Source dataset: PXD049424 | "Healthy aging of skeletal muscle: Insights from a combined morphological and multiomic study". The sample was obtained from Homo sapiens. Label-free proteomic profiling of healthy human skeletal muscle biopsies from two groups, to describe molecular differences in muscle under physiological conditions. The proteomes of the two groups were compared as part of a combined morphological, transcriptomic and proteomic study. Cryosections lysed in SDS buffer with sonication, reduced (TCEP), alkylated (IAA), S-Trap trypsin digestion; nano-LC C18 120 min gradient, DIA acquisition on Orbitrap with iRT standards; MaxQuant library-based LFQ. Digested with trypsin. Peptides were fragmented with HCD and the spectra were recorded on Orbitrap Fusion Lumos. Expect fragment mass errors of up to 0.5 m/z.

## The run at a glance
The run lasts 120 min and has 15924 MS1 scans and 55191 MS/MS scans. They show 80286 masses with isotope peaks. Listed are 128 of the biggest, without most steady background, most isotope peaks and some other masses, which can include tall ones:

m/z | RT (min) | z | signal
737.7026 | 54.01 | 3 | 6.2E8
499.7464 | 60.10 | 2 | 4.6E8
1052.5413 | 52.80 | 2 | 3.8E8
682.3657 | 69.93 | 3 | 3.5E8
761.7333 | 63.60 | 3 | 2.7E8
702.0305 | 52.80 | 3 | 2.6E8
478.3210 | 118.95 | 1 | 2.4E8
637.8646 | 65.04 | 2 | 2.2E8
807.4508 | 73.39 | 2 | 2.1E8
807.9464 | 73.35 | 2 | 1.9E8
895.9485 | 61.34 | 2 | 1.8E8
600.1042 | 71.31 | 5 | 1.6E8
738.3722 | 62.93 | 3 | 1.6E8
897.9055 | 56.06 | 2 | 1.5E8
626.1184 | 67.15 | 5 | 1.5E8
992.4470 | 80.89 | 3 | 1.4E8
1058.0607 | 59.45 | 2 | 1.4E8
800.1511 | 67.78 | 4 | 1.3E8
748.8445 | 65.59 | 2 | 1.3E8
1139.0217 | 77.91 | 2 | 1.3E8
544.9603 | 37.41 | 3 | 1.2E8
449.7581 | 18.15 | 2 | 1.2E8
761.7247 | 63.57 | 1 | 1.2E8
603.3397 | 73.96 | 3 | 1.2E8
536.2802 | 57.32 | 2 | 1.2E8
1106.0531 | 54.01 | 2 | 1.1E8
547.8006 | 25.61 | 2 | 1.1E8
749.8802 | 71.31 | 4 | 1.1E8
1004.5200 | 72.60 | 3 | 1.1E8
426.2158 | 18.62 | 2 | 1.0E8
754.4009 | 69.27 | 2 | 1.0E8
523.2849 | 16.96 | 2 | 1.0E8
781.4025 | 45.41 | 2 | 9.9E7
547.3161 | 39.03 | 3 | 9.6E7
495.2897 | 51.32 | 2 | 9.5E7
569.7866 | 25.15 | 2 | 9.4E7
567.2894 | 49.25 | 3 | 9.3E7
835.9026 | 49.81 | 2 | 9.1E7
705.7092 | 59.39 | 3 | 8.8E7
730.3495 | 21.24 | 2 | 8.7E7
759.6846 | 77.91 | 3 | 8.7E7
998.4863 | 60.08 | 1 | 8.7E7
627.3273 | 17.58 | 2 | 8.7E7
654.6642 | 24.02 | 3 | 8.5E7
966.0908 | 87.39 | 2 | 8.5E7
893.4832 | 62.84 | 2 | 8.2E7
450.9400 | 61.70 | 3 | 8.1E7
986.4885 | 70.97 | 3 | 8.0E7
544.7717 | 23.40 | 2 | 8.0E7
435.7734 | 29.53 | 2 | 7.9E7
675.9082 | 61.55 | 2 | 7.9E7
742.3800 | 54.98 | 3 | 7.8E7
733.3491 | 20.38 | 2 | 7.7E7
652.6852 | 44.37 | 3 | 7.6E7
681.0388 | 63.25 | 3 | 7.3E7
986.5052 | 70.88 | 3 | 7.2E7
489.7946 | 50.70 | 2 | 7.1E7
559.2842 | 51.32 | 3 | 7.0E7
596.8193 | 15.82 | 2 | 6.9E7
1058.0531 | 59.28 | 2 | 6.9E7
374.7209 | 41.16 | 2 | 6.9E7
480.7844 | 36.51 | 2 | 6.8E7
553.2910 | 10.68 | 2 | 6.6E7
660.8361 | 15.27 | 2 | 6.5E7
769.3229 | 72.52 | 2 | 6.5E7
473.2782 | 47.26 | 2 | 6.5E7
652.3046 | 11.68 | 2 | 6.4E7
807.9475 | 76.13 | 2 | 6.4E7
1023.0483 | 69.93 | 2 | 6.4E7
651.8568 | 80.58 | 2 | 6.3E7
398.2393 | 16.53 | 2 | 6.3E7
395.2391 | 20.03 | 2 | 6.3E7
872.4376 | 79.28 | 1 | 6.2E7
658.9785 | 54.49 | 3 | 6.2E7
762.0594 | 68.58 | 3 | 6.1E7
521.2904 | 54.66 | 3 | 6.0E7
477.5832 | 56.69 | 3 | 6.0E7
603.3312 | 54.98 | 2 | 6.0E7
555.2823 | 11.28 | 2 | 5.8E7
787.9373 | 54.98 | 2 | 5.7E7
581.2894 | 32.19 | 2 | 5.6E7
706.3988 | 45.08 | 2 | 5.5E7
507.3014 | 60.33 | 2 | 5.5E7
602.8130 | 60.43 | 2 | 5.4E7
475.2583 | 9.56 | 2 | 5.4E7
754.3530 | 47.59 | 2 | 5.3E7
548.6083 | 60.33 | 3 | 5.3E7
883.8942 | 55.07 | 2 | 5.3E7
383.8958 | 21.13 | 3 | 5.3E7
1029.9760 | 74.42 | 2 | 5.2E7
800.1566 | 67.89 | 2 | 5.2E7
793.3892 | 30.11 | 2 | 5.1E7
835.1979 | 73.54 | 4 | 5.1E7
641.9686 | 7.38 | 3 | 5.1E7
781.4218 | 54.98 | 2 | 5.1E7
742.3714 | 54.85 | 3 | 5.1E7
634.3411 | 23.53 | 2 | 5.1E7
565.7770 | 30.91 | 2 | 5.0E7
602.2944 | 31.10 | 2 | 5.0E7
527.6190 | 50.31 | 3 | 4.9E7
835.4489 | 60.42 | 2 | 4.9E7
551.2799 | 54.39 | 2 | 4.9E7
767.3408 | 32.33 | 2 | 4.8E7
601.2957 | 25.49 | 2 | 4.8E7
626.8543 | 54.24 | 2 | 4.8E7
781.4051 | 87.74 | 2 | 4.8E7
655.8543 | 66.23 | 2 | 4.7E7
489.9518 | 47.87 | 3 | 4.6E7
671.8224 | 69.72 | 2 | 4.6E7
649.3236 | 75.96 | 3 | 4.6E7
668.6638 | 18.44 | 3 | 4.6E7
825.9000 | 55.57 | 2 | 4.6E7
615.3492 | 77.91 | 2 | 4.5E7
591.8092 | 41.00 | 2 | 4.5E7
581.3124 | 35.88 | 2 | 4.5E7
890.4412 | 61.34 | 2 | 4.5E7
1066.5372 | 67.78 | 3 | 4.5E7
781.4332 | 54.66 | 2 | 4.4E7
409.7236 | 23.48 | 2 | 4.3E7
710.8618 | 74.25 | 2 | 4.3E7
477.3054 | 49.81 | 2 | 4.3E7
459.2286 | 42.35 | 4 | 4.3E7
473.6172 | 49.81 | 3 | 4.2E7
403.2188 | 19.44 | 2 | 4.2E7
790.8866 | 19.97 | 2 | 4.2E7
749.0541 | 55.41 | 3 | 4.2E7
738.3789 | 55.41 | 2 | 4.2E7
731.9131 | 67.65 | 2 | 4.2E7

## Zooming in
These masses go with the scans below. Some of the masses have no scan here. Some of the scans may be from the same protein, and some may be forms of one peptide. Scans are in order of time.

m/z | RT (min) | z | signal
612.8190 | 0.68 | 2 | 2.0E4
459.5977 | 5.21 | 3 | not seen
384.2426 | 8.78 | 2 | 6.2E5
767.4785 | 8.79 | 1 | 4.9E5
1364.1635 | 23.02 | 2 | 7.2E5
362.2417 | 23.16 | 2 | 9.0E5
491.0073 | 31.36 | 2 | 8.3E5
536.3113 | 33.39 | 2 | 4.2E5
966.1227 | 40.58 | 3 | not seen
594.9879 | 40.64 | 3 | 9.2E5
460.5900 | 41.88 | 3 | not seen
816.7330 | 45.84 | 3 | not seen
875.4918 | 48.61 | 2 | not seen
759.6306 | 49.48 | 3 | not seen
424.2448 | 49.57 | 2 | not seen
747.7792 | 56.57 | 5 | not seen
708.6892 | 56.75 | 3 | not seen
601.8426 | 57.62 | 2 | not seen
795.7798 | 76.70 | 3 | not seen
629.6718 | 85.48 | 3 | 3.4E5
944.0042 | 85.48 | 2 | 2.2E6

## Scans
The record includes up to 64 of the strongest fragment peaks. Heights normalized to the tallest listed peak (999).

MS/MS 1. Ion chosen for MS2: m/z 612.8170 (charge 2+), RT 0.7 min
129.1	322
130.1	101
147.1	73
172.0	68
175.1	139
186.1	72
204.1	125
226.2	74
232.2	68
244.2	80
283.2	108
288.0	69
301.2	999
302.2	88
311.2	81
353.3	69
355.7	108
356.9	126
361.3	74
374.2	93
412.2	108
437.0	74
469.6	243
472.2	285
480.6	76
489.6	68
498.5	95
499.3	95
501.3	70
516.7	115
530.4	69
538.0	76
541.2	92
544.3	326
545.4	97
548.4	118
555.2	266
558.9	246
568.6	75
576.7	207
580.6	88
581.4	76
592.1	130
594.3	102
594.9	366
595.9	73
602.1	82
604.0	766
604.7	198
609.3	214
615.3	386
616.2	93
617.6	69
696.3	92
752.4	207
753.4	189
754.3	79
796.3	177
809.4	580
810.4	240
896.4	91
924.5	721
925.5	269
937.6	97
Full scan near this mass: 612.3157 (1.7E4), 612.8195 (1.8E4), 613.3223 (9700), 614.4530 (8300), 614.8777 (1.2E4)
Candidate: RLSDHSVEPGK (strong)
Protein: Titin (TTN, Q8WZ42)
Peak labels: 129.1 a1+, 147.1 y1+, 186.1 y2-H2O+, 204.1 y2+, 283.2 y3-H2O+, 301.2 y3+, 412.2 y4-H2O+, 472.2 b4+, 604.0 precursor-H2O++, 609.3 b5+, 696.3 b6+, 753.4 y7+, 754.3 y7+ isotope, 924.5 b8+, 925.5 b8+ isotope

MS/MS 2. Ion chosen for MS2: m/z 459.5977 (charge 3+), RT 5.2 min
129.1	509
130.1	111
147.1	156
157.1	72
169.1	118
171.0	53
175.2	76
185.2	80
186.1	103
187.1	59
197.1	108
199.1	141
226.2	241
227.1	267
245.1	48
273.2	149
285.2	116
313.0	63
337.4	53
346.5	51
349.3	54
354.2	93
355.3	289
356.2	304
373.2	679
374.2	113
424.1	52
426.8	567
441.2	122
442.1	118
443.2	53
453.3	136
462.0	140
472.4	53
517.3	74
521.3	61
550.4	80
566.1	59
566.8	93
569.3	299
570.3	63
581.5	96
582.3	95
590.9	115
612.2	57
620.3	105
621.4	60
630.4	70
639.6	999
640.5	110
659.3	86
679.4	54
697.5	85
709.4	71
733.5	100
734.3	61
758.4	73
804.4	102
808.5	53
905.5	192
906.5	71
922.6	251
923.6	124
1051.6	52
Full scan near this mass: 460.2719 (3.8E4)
Candidate: VPEEPKKPVPEK (very strong)
Protein: Titin (TTN, Q8WZ42)
Peak labels: 129.1 y1-H2O+, 147.1 y1+, 169.1 a2+, 197.1 b2+, 285.2 y5++, 349.3 y6++, 355.3 y3-H2O+, 356.2 y3-NH3+, 373.2 y3+, 374.2 y3+ isotope, 426.8 y11+++, 462.0 y8++, 517.3 y9-H2O++, 569.3 y5+, 570.3 y5+ isotope, 590.9 y10++, 630.4 y11-H2O++, 639.6 y11++, 679.4 y6-H2O+, 697.5 y6+, 808.5 b7+, 905.5 b8+, 906.5 b8+ isotope, 922.6 y8+, 923.6 y8+ isotope, 1051.6 y9+

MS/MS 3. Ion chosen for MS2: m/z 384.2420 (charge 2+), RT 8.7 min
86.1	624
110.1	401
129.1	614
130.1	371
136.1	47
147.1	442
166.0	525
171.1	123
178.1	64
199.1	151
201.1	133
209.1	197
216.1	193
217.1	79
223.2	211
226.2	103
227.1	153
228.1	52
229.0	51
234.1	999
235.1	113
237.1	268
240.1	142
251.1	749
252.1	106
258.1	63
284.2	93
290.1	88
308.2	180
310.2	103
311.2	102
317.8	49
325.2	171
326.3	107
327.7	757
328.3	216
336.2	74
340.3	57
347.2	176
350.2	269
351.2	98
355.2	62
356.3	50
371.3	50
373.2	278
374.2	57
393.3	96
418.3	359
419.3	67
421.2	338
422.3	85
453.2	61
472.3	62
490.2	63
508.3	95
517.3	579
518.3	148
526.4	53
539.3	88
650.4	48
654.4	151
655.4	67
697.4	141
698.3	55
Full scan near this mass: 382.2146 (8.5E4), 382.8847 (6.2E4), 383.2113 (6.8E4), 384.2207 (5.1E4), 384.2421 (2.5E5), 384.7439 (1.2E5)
Candidate: IHVAISK (very strong)
Protein: Titin (TTN, Q8WZ42)
Peak labels: 110.1 imm(H), 129.1 y1-H2O+, 147.1 y1+, 216.1 y2-H2O+, 223.2 a2+, 234.1 y2+, 251.1 b2+, 327.7 y6++, 347.2 y3+, 350.2 b3+, 393.3 a4+, 418.3 y4+, 419.3 y4+ isotope, 421.2 b4+, 422.3 b4+ isotope, 517.3 y5+, 518.3 y5+ isotope, 654.4 y6+, 655.4 y6+ isotope

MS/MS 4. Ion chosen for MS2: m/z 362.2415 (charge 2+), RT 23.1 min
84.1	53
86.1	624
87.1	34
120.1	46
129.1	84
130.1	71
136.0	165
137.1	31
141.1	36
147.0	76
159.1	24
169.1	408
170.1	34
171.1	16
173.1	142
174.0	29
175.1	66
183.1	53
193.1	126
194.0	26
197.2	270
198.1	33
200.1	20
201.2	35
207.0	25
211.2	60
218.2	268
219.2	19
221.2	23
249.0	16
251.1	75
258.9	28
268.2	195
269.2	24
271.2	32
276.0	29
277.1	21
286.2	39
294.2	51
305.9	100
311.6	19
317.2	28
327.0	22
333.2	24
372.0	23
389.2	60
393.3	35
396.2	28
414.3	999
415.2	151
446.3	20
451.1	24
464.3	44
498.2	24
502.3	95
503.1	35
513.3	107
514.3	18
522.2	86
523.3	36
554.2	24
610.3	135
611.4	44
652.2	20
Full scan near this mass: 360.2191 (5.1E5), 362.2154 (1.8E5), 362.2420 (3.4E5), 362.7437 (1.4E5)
Candidate: IPVPVAK (very strong)
Protein: Titin (TTN, Q8WZ42)
Peak labels: 129.1 y1-H2O+, 147.0 y1+, 183.1 a2+, 193.1 b2-H2O+, 200.1 y2-H2O+, 211.2 b2+, 218.2 y2+, 305.9 y6++, 317.2 y3+, 389.2 b4-H2O+, 414.3 y4+, 415.2 y4+ isotope, 513.3 y5+, 514.3 y5+ isotope, 610.3 y6+, 611.4 y6+ isotope

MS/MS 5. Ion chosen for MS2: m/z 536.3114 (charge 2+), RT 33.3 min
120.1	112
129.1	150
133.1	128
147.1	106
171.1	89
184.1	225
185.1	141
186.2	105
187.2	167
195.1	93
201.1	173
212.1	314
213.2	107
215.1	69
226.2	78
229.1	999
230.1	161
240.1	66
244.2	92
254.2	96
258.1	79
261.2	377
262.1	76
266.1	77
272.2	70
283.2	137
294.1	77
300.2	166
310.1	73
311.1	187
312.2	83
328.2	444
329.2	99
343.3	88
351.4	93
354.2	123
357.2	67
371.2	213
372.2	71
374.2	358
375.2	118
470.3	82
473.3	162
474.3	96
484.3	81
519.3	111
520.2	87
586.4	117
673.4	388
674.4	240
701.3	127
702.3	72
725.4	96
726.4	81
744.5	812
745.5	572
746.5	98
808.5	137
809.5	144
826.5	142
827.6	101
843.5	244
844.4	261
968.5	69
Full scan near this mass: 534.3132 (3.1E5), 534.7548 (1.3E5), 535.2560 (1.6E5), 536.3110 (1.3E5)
Candidate: NNVASLVINK (very strong)
Protein: Titin (TTN, Q8WZ42)
Peak labels: 129.1 y1-H2O+, 147.1 y1+, 201.1 a2+, 212.1 b2-NH3+, 229.1 b2+, 244.2 y2-NH3+, 261.2 y2+, 300.2 a3+, 310.1 b3-H2O+, 311.1 b3-NH3+, 328.2 b3+, 357.2 y3-NH3+, 371.2 a4+, 374.2 y3+, 375.2 y3+ isotope, 473.3 y4+, 586.4 y5+, 673.4 y6+, 744.5 y7+, 826.5 y8-NH3+, 843.5 y8+

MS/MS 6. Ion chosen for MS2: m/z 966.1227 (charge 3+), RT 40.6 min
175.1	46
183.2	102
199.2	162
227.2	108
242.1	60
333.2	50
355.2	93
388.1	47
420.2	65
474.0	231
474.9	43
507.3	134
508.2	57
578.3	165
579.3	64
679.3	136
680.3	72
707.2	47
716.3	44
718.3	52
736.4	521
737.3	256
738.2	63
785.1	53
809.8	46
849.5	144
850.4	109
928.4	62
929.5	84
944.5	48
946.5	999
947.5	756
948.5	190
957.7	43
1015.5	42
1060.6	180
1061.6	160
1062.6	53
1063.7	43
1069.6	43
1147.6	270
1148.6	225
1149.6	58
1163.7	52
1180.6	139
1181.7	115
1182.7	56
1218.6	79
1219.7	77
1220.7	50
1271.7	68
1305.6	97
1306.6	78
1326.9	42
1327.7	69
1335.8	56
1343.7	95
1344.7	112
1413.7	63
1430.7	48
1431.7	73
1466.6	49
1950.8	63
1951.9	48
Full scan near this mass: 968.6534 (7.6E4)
Candidate: ILQTDLSHSGQYSC(cam)SASNPLGTASSSAR at M+1 (weak); or ILQTDLSHSGQYSC(cam)SASN(deam)PLGTASSSAR (very weak); or ILQTDLSHSGQ(deam)YSC(cam)SASNPLGTASSSAR (very weak)
Protein: Titin (TTN, Q8WZ42)
Peak labels for the leading candidate: 175.1 y1+, 199.2 a2+, 227.2 b2+, 333.2 y3+, 355.2 b3+, 420.2 y4+, 474.0 y10++, 507.3 y5+, 508.2 y5+ isotope, 578.3 y6+, 579.3 y6+ isotope, 679.3 y7+, 680.3 y7+ isotope, 718.3 y8-H2O+, 736.4 y8+, 737.3 y8+ isotope, 849.5 y9+, 929.5 y10-NH3+, 946.5 y10+, 947.5 y10+ isotope, 1060.6 y11+, 1147.6 y12+, 1148.6 y12+ isotope, 1180.6 b11+, 1181.7 b11+ isotope, 1218.6 y13+, 1305.6 y14+, 1306.6 y14+ isotope, 1343.7 b12+, 1413.7 b13-NH3+, 1430.7 b13+

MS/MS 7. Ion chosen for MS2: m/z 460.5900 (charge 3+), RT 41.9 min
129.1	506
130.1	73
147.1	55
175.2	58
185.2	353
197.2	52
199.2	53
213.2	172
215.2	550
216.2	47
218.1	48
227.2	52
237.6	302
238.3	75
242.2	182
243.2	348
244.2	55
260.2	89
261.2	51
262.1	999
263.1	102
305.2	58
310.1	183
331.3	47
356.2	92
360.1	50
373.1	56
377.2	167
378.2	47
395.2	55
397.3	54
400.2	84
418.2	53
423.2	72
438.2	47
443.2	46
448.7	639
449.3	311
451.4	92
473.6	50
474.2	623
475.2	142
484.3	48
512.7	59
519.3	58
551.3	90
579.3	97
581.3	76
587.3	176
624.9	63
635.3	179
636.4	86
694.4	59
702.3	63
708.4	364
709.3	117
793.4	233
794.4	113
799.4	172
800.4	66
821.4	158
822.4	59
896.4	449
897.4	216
Candidate: LELKPPDIPDSR (very strong)
Protein: Titin (TTN, Q8WZ42)
Peak labels: 175.2 y1+, 215.2 a2+, 237.6 y4++, 243.2 b2+, 262.1 y2+, 356.2 b3+, 360.1 y3-NH3+, 377.2 y3+, 378.2 y3+ isotope, 397.3 b7++, 400.2 y7++, 448.7 y8++, 474.2 y4+, 475.2 y4+ isotope, 484.3 b4+, 512.7 y9++, 551.3 b10-NH3++ or b10-H2O++, 581.3 b5+, 587.3 y5+, 702.3 y6+, 793.4 b7+, 794.4 b7+ isotope, 799.4 y7+, 800.4 y7+ isotope, 896.4 y8+, 897.4 y8+ isotope

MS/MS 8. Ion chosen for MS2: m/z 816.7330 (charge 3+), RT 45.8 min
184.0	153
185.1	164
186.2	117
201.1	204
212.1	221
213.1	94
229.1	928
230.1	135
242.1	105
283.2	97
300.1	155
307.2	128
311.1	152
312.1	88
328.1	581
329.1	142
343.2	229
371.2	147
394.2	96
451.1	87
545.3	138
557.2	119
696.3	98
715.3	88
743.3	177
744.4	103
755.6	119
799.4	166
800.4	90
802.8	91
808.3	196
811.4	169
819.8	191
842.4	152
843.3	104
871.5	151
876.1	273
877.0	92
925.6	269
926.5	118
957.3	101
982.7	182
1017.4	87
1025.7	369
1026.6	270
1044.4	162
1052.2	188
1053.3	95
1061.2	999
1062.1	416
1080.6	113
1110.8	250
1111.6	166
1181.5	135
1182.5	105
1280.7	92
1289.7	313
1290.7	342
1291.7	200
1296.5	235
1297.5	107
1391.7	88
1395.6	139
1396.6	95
Candidate: NNVASLVINKVDHSDVGEYSC(cam)K (very strong)
Protein: Titin (TTN, Q8WZ42)
Peak labels: 201.1 a2+, 212.1 b2-NH3+, 229.1 b2+, 300.1 a3+ or b6++, 307.2 y2+, 311.1 b3-NH3+, 328.1 b3+, 371.2 a4+, 394.2 y3+, 557.2 y4+, 743.3 y6+, 744.4 y6+ isotope, 842.4 y7+, 843.3 y7+ isotope, 876.1 y15++, 925.6 y16++ or b9+, 957.3 y8+, 1025.7 y18++, 1044.4 y9+, 1061.2 y19++, 1110.8 y20++, 1181.5 y10+, 1182.5 y10+ isotope, 1296.5 y11+, 1297.5 y11+ isotope, 1395.6 y12+, 1396.6 y12+ isotope

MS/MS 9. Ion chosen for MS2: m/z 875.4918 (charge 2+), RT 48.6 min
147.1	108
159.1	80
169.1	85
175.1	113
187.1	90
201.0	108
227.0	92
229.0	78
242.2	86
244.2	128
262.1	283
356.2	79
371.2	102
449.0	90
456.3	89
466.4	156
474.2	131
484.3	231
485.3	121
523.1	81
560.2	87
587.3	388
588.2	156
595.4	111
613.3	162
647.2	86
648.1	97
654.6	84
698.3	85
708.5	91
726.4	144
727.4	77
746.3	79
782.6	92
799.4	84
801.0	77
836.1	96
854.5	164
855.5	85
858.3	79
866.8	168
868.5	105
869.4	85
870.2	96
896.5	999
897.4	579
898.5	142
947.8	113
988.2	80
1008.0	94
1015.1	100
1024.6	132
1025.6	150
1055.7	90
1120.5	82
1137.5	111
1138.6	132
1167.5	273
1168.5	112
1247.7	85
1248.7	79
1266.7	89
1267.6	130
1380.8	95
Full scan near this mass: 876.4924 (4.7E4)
Compared with scan 7, this peptide measures about 370.22 Da heavier. Recurring here: scan 7's y1+, y2+, y4+, y5+, y7+ and y8+. Shifted by that mass: that scan's b2+ to 613.3 (b5+ here), b3+ to 726.4 (b6+ here), b4+ to 854.5 (b7+ here).
Candidate: EIKLELKPPDIPDSR (very strong)
Protein: Titin (TTN, Q8WZ42)
Peak labels: 175.1 y1+, 244.2 y2-H2O+, 262.1 y2+, 371.2 b3+, 456.3 a4+, 466.4 b4-H2O+, 474.2 y4+, 484.3 b4+, 587.3 y5+, 588.2 y5+ isotope, 595.4 b5-H2O+, 613.3 b5+, 698.3 a6+, 708.5 b6-H2O+, 726.4 b6+, 727.4 b6+ isotope, 799.4 y7+, 854.5 b7+, 855.5 b7+ isotope, 896.5 y8+, 897.4 y8+ isotope, 1024.6 y9+, 1137.5 y10+, 1266.7 y11+

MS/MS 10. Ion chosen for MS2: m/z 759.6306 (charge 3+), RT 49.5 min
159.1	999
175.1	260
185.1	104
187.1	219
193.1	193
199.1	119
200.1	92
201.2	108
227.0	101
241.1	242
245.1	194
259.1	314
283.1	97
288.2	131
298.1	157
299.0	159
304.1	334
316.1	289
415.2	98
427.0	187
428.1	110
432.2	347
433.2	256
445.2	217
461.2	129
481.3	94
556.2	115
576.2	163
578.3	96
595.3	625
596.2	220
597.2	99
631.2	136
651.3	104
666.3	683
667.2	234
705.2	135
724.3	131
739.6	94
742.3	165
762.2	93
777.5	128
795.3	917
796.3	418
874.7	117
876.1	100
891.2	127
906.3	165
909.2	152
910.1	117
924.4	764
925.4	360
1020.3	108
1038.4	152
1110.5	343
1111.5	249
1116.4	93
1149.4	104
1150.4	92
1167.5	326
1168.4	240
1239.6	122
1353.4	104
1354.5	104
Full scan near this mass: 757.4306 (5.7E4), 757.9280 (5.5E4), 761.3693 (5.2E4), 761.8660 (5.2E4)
Candidate: EEGYDEGEEEWEEAYQER (very strong)
Protein: Titin (TTN, Q8WZ42)
Peak labels: 159.1 imm(W), 175.1 y1+, 241.1 b2-H2O+, 259.1 b2+, 288.2 a3+, 298.1 b3-H2O+ or y4++, 304.1 y2+, 316.1 b3+, 415.2 y3-NH3+, 432.2 y3+, 461.2 b4-H2O+, 576.2 b5-H2O+, 578.3 y4-NH3+, 595.3 y4+, 596.2 y4+ isotope, 666.3 y5+, 667.2 y5+ isotope, 705.2 b6-H2O+, 762.2 b7-H2O+, 795.3 y6+, 796.3 y6+ isotope, 909.2 b8+, 924.4 y7+, 925.4 y7+ isotope, 1020.3 b9-H2O+, 1038.4 b9+, 1110.5 y8+, 1111.5 y8+ isotope, 1167.5 b10+, 1168.4 b10+ isotope, 1239.6 y9+, 1353.4 b11+, 1354.5 b11+ isotope

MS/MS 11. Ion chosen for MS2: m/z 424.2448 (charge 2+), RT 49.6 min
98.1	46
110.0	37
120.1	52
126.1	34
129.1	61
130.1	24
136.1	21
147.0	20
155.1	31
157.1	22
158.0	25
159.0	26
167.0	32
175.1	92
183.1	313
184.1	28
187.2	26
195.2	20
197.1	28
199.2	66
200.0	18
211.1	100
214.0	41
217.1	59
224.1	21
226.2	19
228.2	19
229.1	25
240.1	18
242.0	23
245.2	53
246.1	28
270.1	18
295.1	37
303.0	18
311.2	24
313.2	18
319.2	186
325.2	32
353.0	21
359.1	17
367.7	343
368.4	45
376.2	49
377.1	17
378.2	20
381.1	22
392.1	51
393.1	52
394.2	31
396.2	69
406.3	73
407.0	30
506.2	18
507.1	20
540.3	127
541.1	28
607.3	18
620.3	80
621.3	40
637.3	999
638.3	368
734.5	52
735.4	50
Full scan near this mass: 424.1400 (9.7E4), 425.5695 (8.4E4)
Candidate: LPPFFAR (very strong)
Protein: Titin (TTN, Q8WZ42)
Peak labels: 120.1 imm(F), 157.1 y1-H2O+, 158.0 y1-NH3+, 175.1 y1+, 183.1 a2+, 211.1 b2+, 229.1 y2-NH3+, 246.1 y2+, 319.2 y5++, 367.7 y6++, 376.2 y3-NH3+, 377.1 y3-NH3+ isotope, 393.1 y3+, 540.3 y4+, 541.1 y4+ isotope, 620.3 y5-NH3+, 621.3 y5-NH3+ isotope, 637.3 y5+, 638.3 y5+ isotope, 734.5 y6+

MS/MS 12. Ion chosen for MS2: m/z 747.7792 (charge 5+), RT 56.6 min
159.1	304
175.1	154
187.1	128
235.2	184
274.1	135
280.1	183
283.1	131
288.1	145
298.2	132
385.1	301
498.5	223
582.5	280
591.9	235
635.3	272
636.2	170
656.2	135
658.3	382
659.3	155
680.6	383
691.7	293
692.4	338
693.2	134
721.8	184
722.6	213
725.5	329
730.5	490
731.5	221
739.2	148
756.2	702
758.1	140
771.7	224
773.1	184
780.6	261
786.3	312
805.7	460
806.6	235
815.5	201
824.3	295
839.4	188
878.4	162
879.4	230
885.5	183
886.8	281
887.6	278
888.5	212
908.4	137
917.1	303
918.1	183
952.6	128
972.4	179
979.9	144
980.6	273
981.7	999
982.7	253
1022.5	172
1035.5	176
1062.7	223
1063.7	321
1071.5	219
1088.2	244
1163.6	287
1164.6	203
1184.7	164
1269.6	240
Candidate: KPPVFDQHLTPVTVSEGEYVQLSC(cam)HVQGSEPIR at M+1 (strong)
Protein: Titin (TTN, Q8WZ42)
Peak labels: 175.1 y1+, 288.1 y2+, 385.1 y3+, 582.5 b10++, 591.9 y10++, 635.3 y11++, 658.3 y6+, 659.3 y6+ isotope, 680.6 b12++, 756.2 y13++, 780.6 b14++, 786.3 y7+, 805.7 y14++, 879.4 b16-H2O++, 885.5 y8+, 917.1 b17++, 972.4 b18-H2O++, 979.9 y17++, 981.7 b18++, 1022.5 y9+, 1088.2 y19++, 1163.6 b10+, 1164.6 b10+ isotope, 1269.6 y11+

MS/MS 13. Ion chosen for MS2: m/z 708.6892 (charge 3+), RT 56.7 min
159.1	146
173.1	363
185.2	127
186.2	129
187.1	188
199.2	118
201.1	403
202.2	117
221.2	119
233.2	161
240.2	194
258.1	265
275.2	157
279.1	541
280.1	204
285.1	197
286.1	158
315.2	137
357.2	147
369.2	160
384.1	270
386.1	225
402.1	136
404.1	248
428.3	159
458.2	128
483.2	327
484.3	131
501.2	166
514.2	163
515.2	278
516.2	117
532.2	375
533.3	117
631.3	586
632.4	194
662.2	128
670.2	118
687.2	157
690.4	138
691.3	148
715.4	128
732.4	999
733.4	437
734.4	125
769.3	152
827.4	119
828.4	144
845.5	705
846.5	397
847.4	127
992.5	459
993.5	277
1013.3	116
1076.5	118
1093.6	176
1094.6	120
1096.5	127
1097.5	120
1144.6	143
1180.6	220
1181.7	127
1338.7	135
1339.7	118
Candidate: AENSVGEVSASTFLTVQEQK (very strong)
Protein: Titin (TTN, Q8WZ42)
Peak labels: 173.1 a2+, 201.1 b2+, 258.1 y2-NH3+, 275.2 y2+, 315.2 b3+, 384.1 b4-H2O+, 386.1 y3-H2O+, 402.1 b4+, 404.1 y3+, 483.2 b5-H2O+, 484.3 b5-H2O+ isotope, 501.2 b5+, 514.2 y4-H2O+, 515.2 y4-NH3+, 532.2 y4+, 533.3 y4+ isotope, 631.3 y5+, 632.4 y5+ isotope, 670.2 b7-NH3+ or y12++, 687.2 b7+, 732.4 y6+, 733.4 y6+ isotope, 769.3 b8-NH3+, 827.4 y7-H2O+, 828.4 y7-NH3+, 845.5 y7+, 846.5 y7+ isotope, 992.5 y8+, 993.5 y8+ isotope, 1076.5 y9-NH3+, 1093.6 y9+, 1094.6 y9+ isotope, 1180.6 y10+, 1181.7 y10+ isotope, 1338.7 y12+, 1339.7 y12+ isotope

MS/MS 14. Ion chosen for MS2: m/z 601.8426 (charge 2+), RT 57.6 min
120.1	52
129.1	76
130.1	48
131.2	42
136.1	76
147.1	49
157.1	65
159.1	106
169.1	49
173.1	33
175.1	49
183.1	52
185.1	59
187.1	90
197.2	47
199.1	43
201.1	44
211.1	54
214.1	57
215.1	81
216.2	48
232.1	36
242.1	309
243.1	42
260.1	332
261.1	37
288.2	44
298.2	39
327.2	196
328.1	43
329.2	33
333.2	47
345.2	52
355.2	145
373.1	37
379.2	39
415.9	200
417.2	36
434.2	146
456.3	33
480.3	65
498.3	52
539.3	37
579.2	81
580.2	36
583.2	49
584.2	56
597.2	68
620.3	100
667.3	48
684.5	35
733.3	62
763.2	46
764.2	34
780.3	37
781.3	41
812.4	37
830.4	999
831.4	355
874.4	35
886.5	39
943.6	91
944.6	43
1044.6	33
Candidate: TGTLPISVTWK (very strong)
Protein: Titin (TTN, Q8WZ42)
Peak labels: 129.1 y1-H2O+, 147.1 y1+, 232.1 a3+, 242.1 b3-H2O+, 260.1 b3+, 333.2 y2+, 345.2 a4+, 355.2 b4-H2O+, 415.9 y7++, 434.2 y3+, 620.3 y5+, 733.3 y6+, 812.4 y7-H2O+, 830.4 y7+, 831.4 y7+ isotope, 943.6 y8+, 944.6 y8+ isotope, 1044.6 y9+

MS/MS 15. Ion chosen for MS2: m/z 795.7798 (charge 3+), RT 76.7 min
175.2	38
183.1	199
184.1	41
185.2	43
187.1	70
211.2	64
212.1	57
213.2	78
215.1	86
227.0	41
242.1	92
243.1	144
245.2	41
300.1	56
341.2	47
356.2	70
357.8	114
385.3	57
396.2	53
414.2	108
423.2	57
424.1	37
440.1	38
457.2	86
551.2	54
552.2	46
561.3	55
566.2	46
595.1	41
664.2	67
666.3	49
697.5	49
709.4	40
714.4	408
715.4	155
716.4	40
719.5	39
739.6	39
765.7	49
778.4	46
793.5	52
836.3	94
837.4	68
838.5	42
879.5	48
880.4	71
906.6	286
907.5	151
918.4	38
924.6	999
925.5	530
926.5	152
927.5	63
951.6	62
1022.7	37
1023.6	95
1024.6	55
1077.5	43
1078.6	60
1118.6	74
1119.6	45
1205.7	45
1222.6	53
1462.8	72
Compared with scan 7, the neutral mass is about 1005.57 Da heavier. Recurring here: that scan's b2+, b3+, b7+ and y1+. Moved by the same mass, divided by the ion's charge: scan 7's y8++ to 951.6 (y17++ here).
Candidate: LELKPPDIPDSR(cit)VPIPTMPIR (strong)
Protein: Titin (TTN, Q8WZ42)
Peak labels: 175.2 y1+, 215.1 a2+, 243.1 b2+, 356.2 b3+, 357.8 y6++, 385.3 y3+, 414.2 y7++, 697.5 y6-NH3+, 714.4 y6+, 715.4 y6+ isotope, 793.5 b7+, 836.3 b15++, 906.6 b8+, 924.6 y8+, 925.5 y8+ isotope, 951.6 y17++, 1023.6 y9+, 1024.6 y9+ isotope, 1118.6 b10+, 1119.6 b10+ isotope, 1205.7 b11+, 1462.8 y13-NH3+

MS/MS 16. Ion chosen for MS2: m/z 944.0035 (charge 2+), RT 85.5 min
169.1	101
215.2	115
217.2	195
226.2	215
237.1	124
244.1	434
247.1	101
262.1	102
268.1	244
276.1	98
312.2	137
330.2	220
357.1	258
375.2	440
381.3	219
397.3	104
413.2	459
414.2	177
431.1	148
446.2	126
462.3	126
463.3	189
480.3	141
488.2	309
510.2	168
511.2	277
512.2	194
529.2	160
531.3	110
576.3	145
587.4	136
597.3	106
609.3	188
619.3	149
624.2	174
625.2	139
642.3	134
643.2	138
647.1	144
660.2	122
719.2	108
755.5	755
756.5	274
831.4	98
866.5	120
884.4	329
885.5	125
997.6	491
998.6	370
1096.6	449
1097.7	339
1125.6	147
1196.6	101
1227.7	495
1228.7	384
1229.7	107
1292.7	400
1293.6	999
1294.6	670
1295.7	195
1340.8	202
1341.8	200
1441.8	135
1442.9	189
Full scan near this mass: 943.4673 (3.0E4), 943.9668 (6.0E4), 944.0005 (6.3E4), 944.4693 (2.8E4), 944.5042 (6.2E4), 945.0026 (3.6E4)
Candidate: ENMATLMVLEPAVIVEK (very strong)
Protein: Titin (TTN, Q8WZ42)
Peak labels: 226.2 b2-H2O+, 244.1 b2+, 276.1 y2+, 357.1 b3-H2O+, 375.2 y3+ or b3+, 446.2 b4+, 488.2 y4+, 529.2 b5-H2O+, 587.4 y5+, 642.3 b6-H2O+, 643.2 b6-NH3+, 660.2 b6+, 755.5 y7+, 756.5 y7+ isotope, 866.5 y8-H2O+, 884.4 y8+, 885.5 y8+ isotope, 997.6 y9+, 998.6 y9+ isotope, 1096.6 y10+, 1097.7 y10+ isotope, 1227.7 y11+, 1228.7 y11+ isotope, 1340.8 y12+, 1341.8 y12+ isotope, 1441.8 y13+

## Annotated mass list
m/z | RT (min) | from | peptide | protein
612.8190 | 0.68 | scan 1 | RLSDHSVEPGK | TTN
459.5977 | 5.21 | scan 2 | VPEEPKKPVPEK | TTN
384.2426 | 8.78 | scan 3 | IHVAISK | TTN
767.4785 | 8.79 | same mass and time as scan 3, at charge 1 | IHVAISK | TTN
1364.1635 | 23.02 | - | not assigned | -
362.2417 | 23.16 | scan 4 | IPVPVAK | TTN
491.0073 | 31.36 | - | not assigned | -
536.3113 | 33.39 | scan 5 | NNVASLVINK | TTN
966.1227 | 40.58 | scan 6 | ILQTDLSHSGQYSC(cam)SASNPLGTASSSAR at M+1 (modification uncertain) | TTN
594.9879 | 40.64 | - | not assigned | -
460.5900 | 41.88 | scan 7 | LELKPPDIPDSR | TTN
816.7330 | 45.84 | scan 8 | NNVASLVINKVDHSDVGEYSC(cam)K | TTN
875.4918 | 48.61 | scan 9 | EIKLELKPPDIPDSR | TTN
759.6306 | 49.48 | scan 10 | EEGYDEGEEEWEEAYQER | TTN
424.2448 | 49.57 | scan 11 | LPPFFAR | TTN
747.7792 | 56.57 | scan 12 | KPPVFDQHLTPVTVSEGEYVQLSC(cam)HVQGSEPIR at M+1 | TTN
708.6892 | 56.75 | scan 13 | AENSVGEVSASTFLTVQEQK | TTN
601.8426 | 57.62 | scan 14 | TGTLPISVTWK | TTN
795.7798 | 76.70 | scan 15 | LELKPPDIPDSR(cit)VPIPTMPIR | TTN
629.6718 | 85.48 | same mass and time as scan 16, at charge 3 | ENMATLMVLEPAVIVEK | TTN
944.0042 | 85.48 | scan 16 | ENMATLMVLEPAVIVEK | TTN

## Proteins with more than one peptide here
- Scans 1, 2, 3, 4, 5, 6, 7, 8, 9, 10, 11, 12, 13, 14, 15 and 16: 16 peptides of Titin (TTN, Q8WZ42). These scans cover residues 6620-6636, 6918-6928, 6937-6947, 7161-7188, 7999-8020, 8041-8047, 8962-8981, 9271-9303, 9854-9877, 10057-10074, 10201-10207, 10284-10290 and 10535-10546 of its 34350 residues.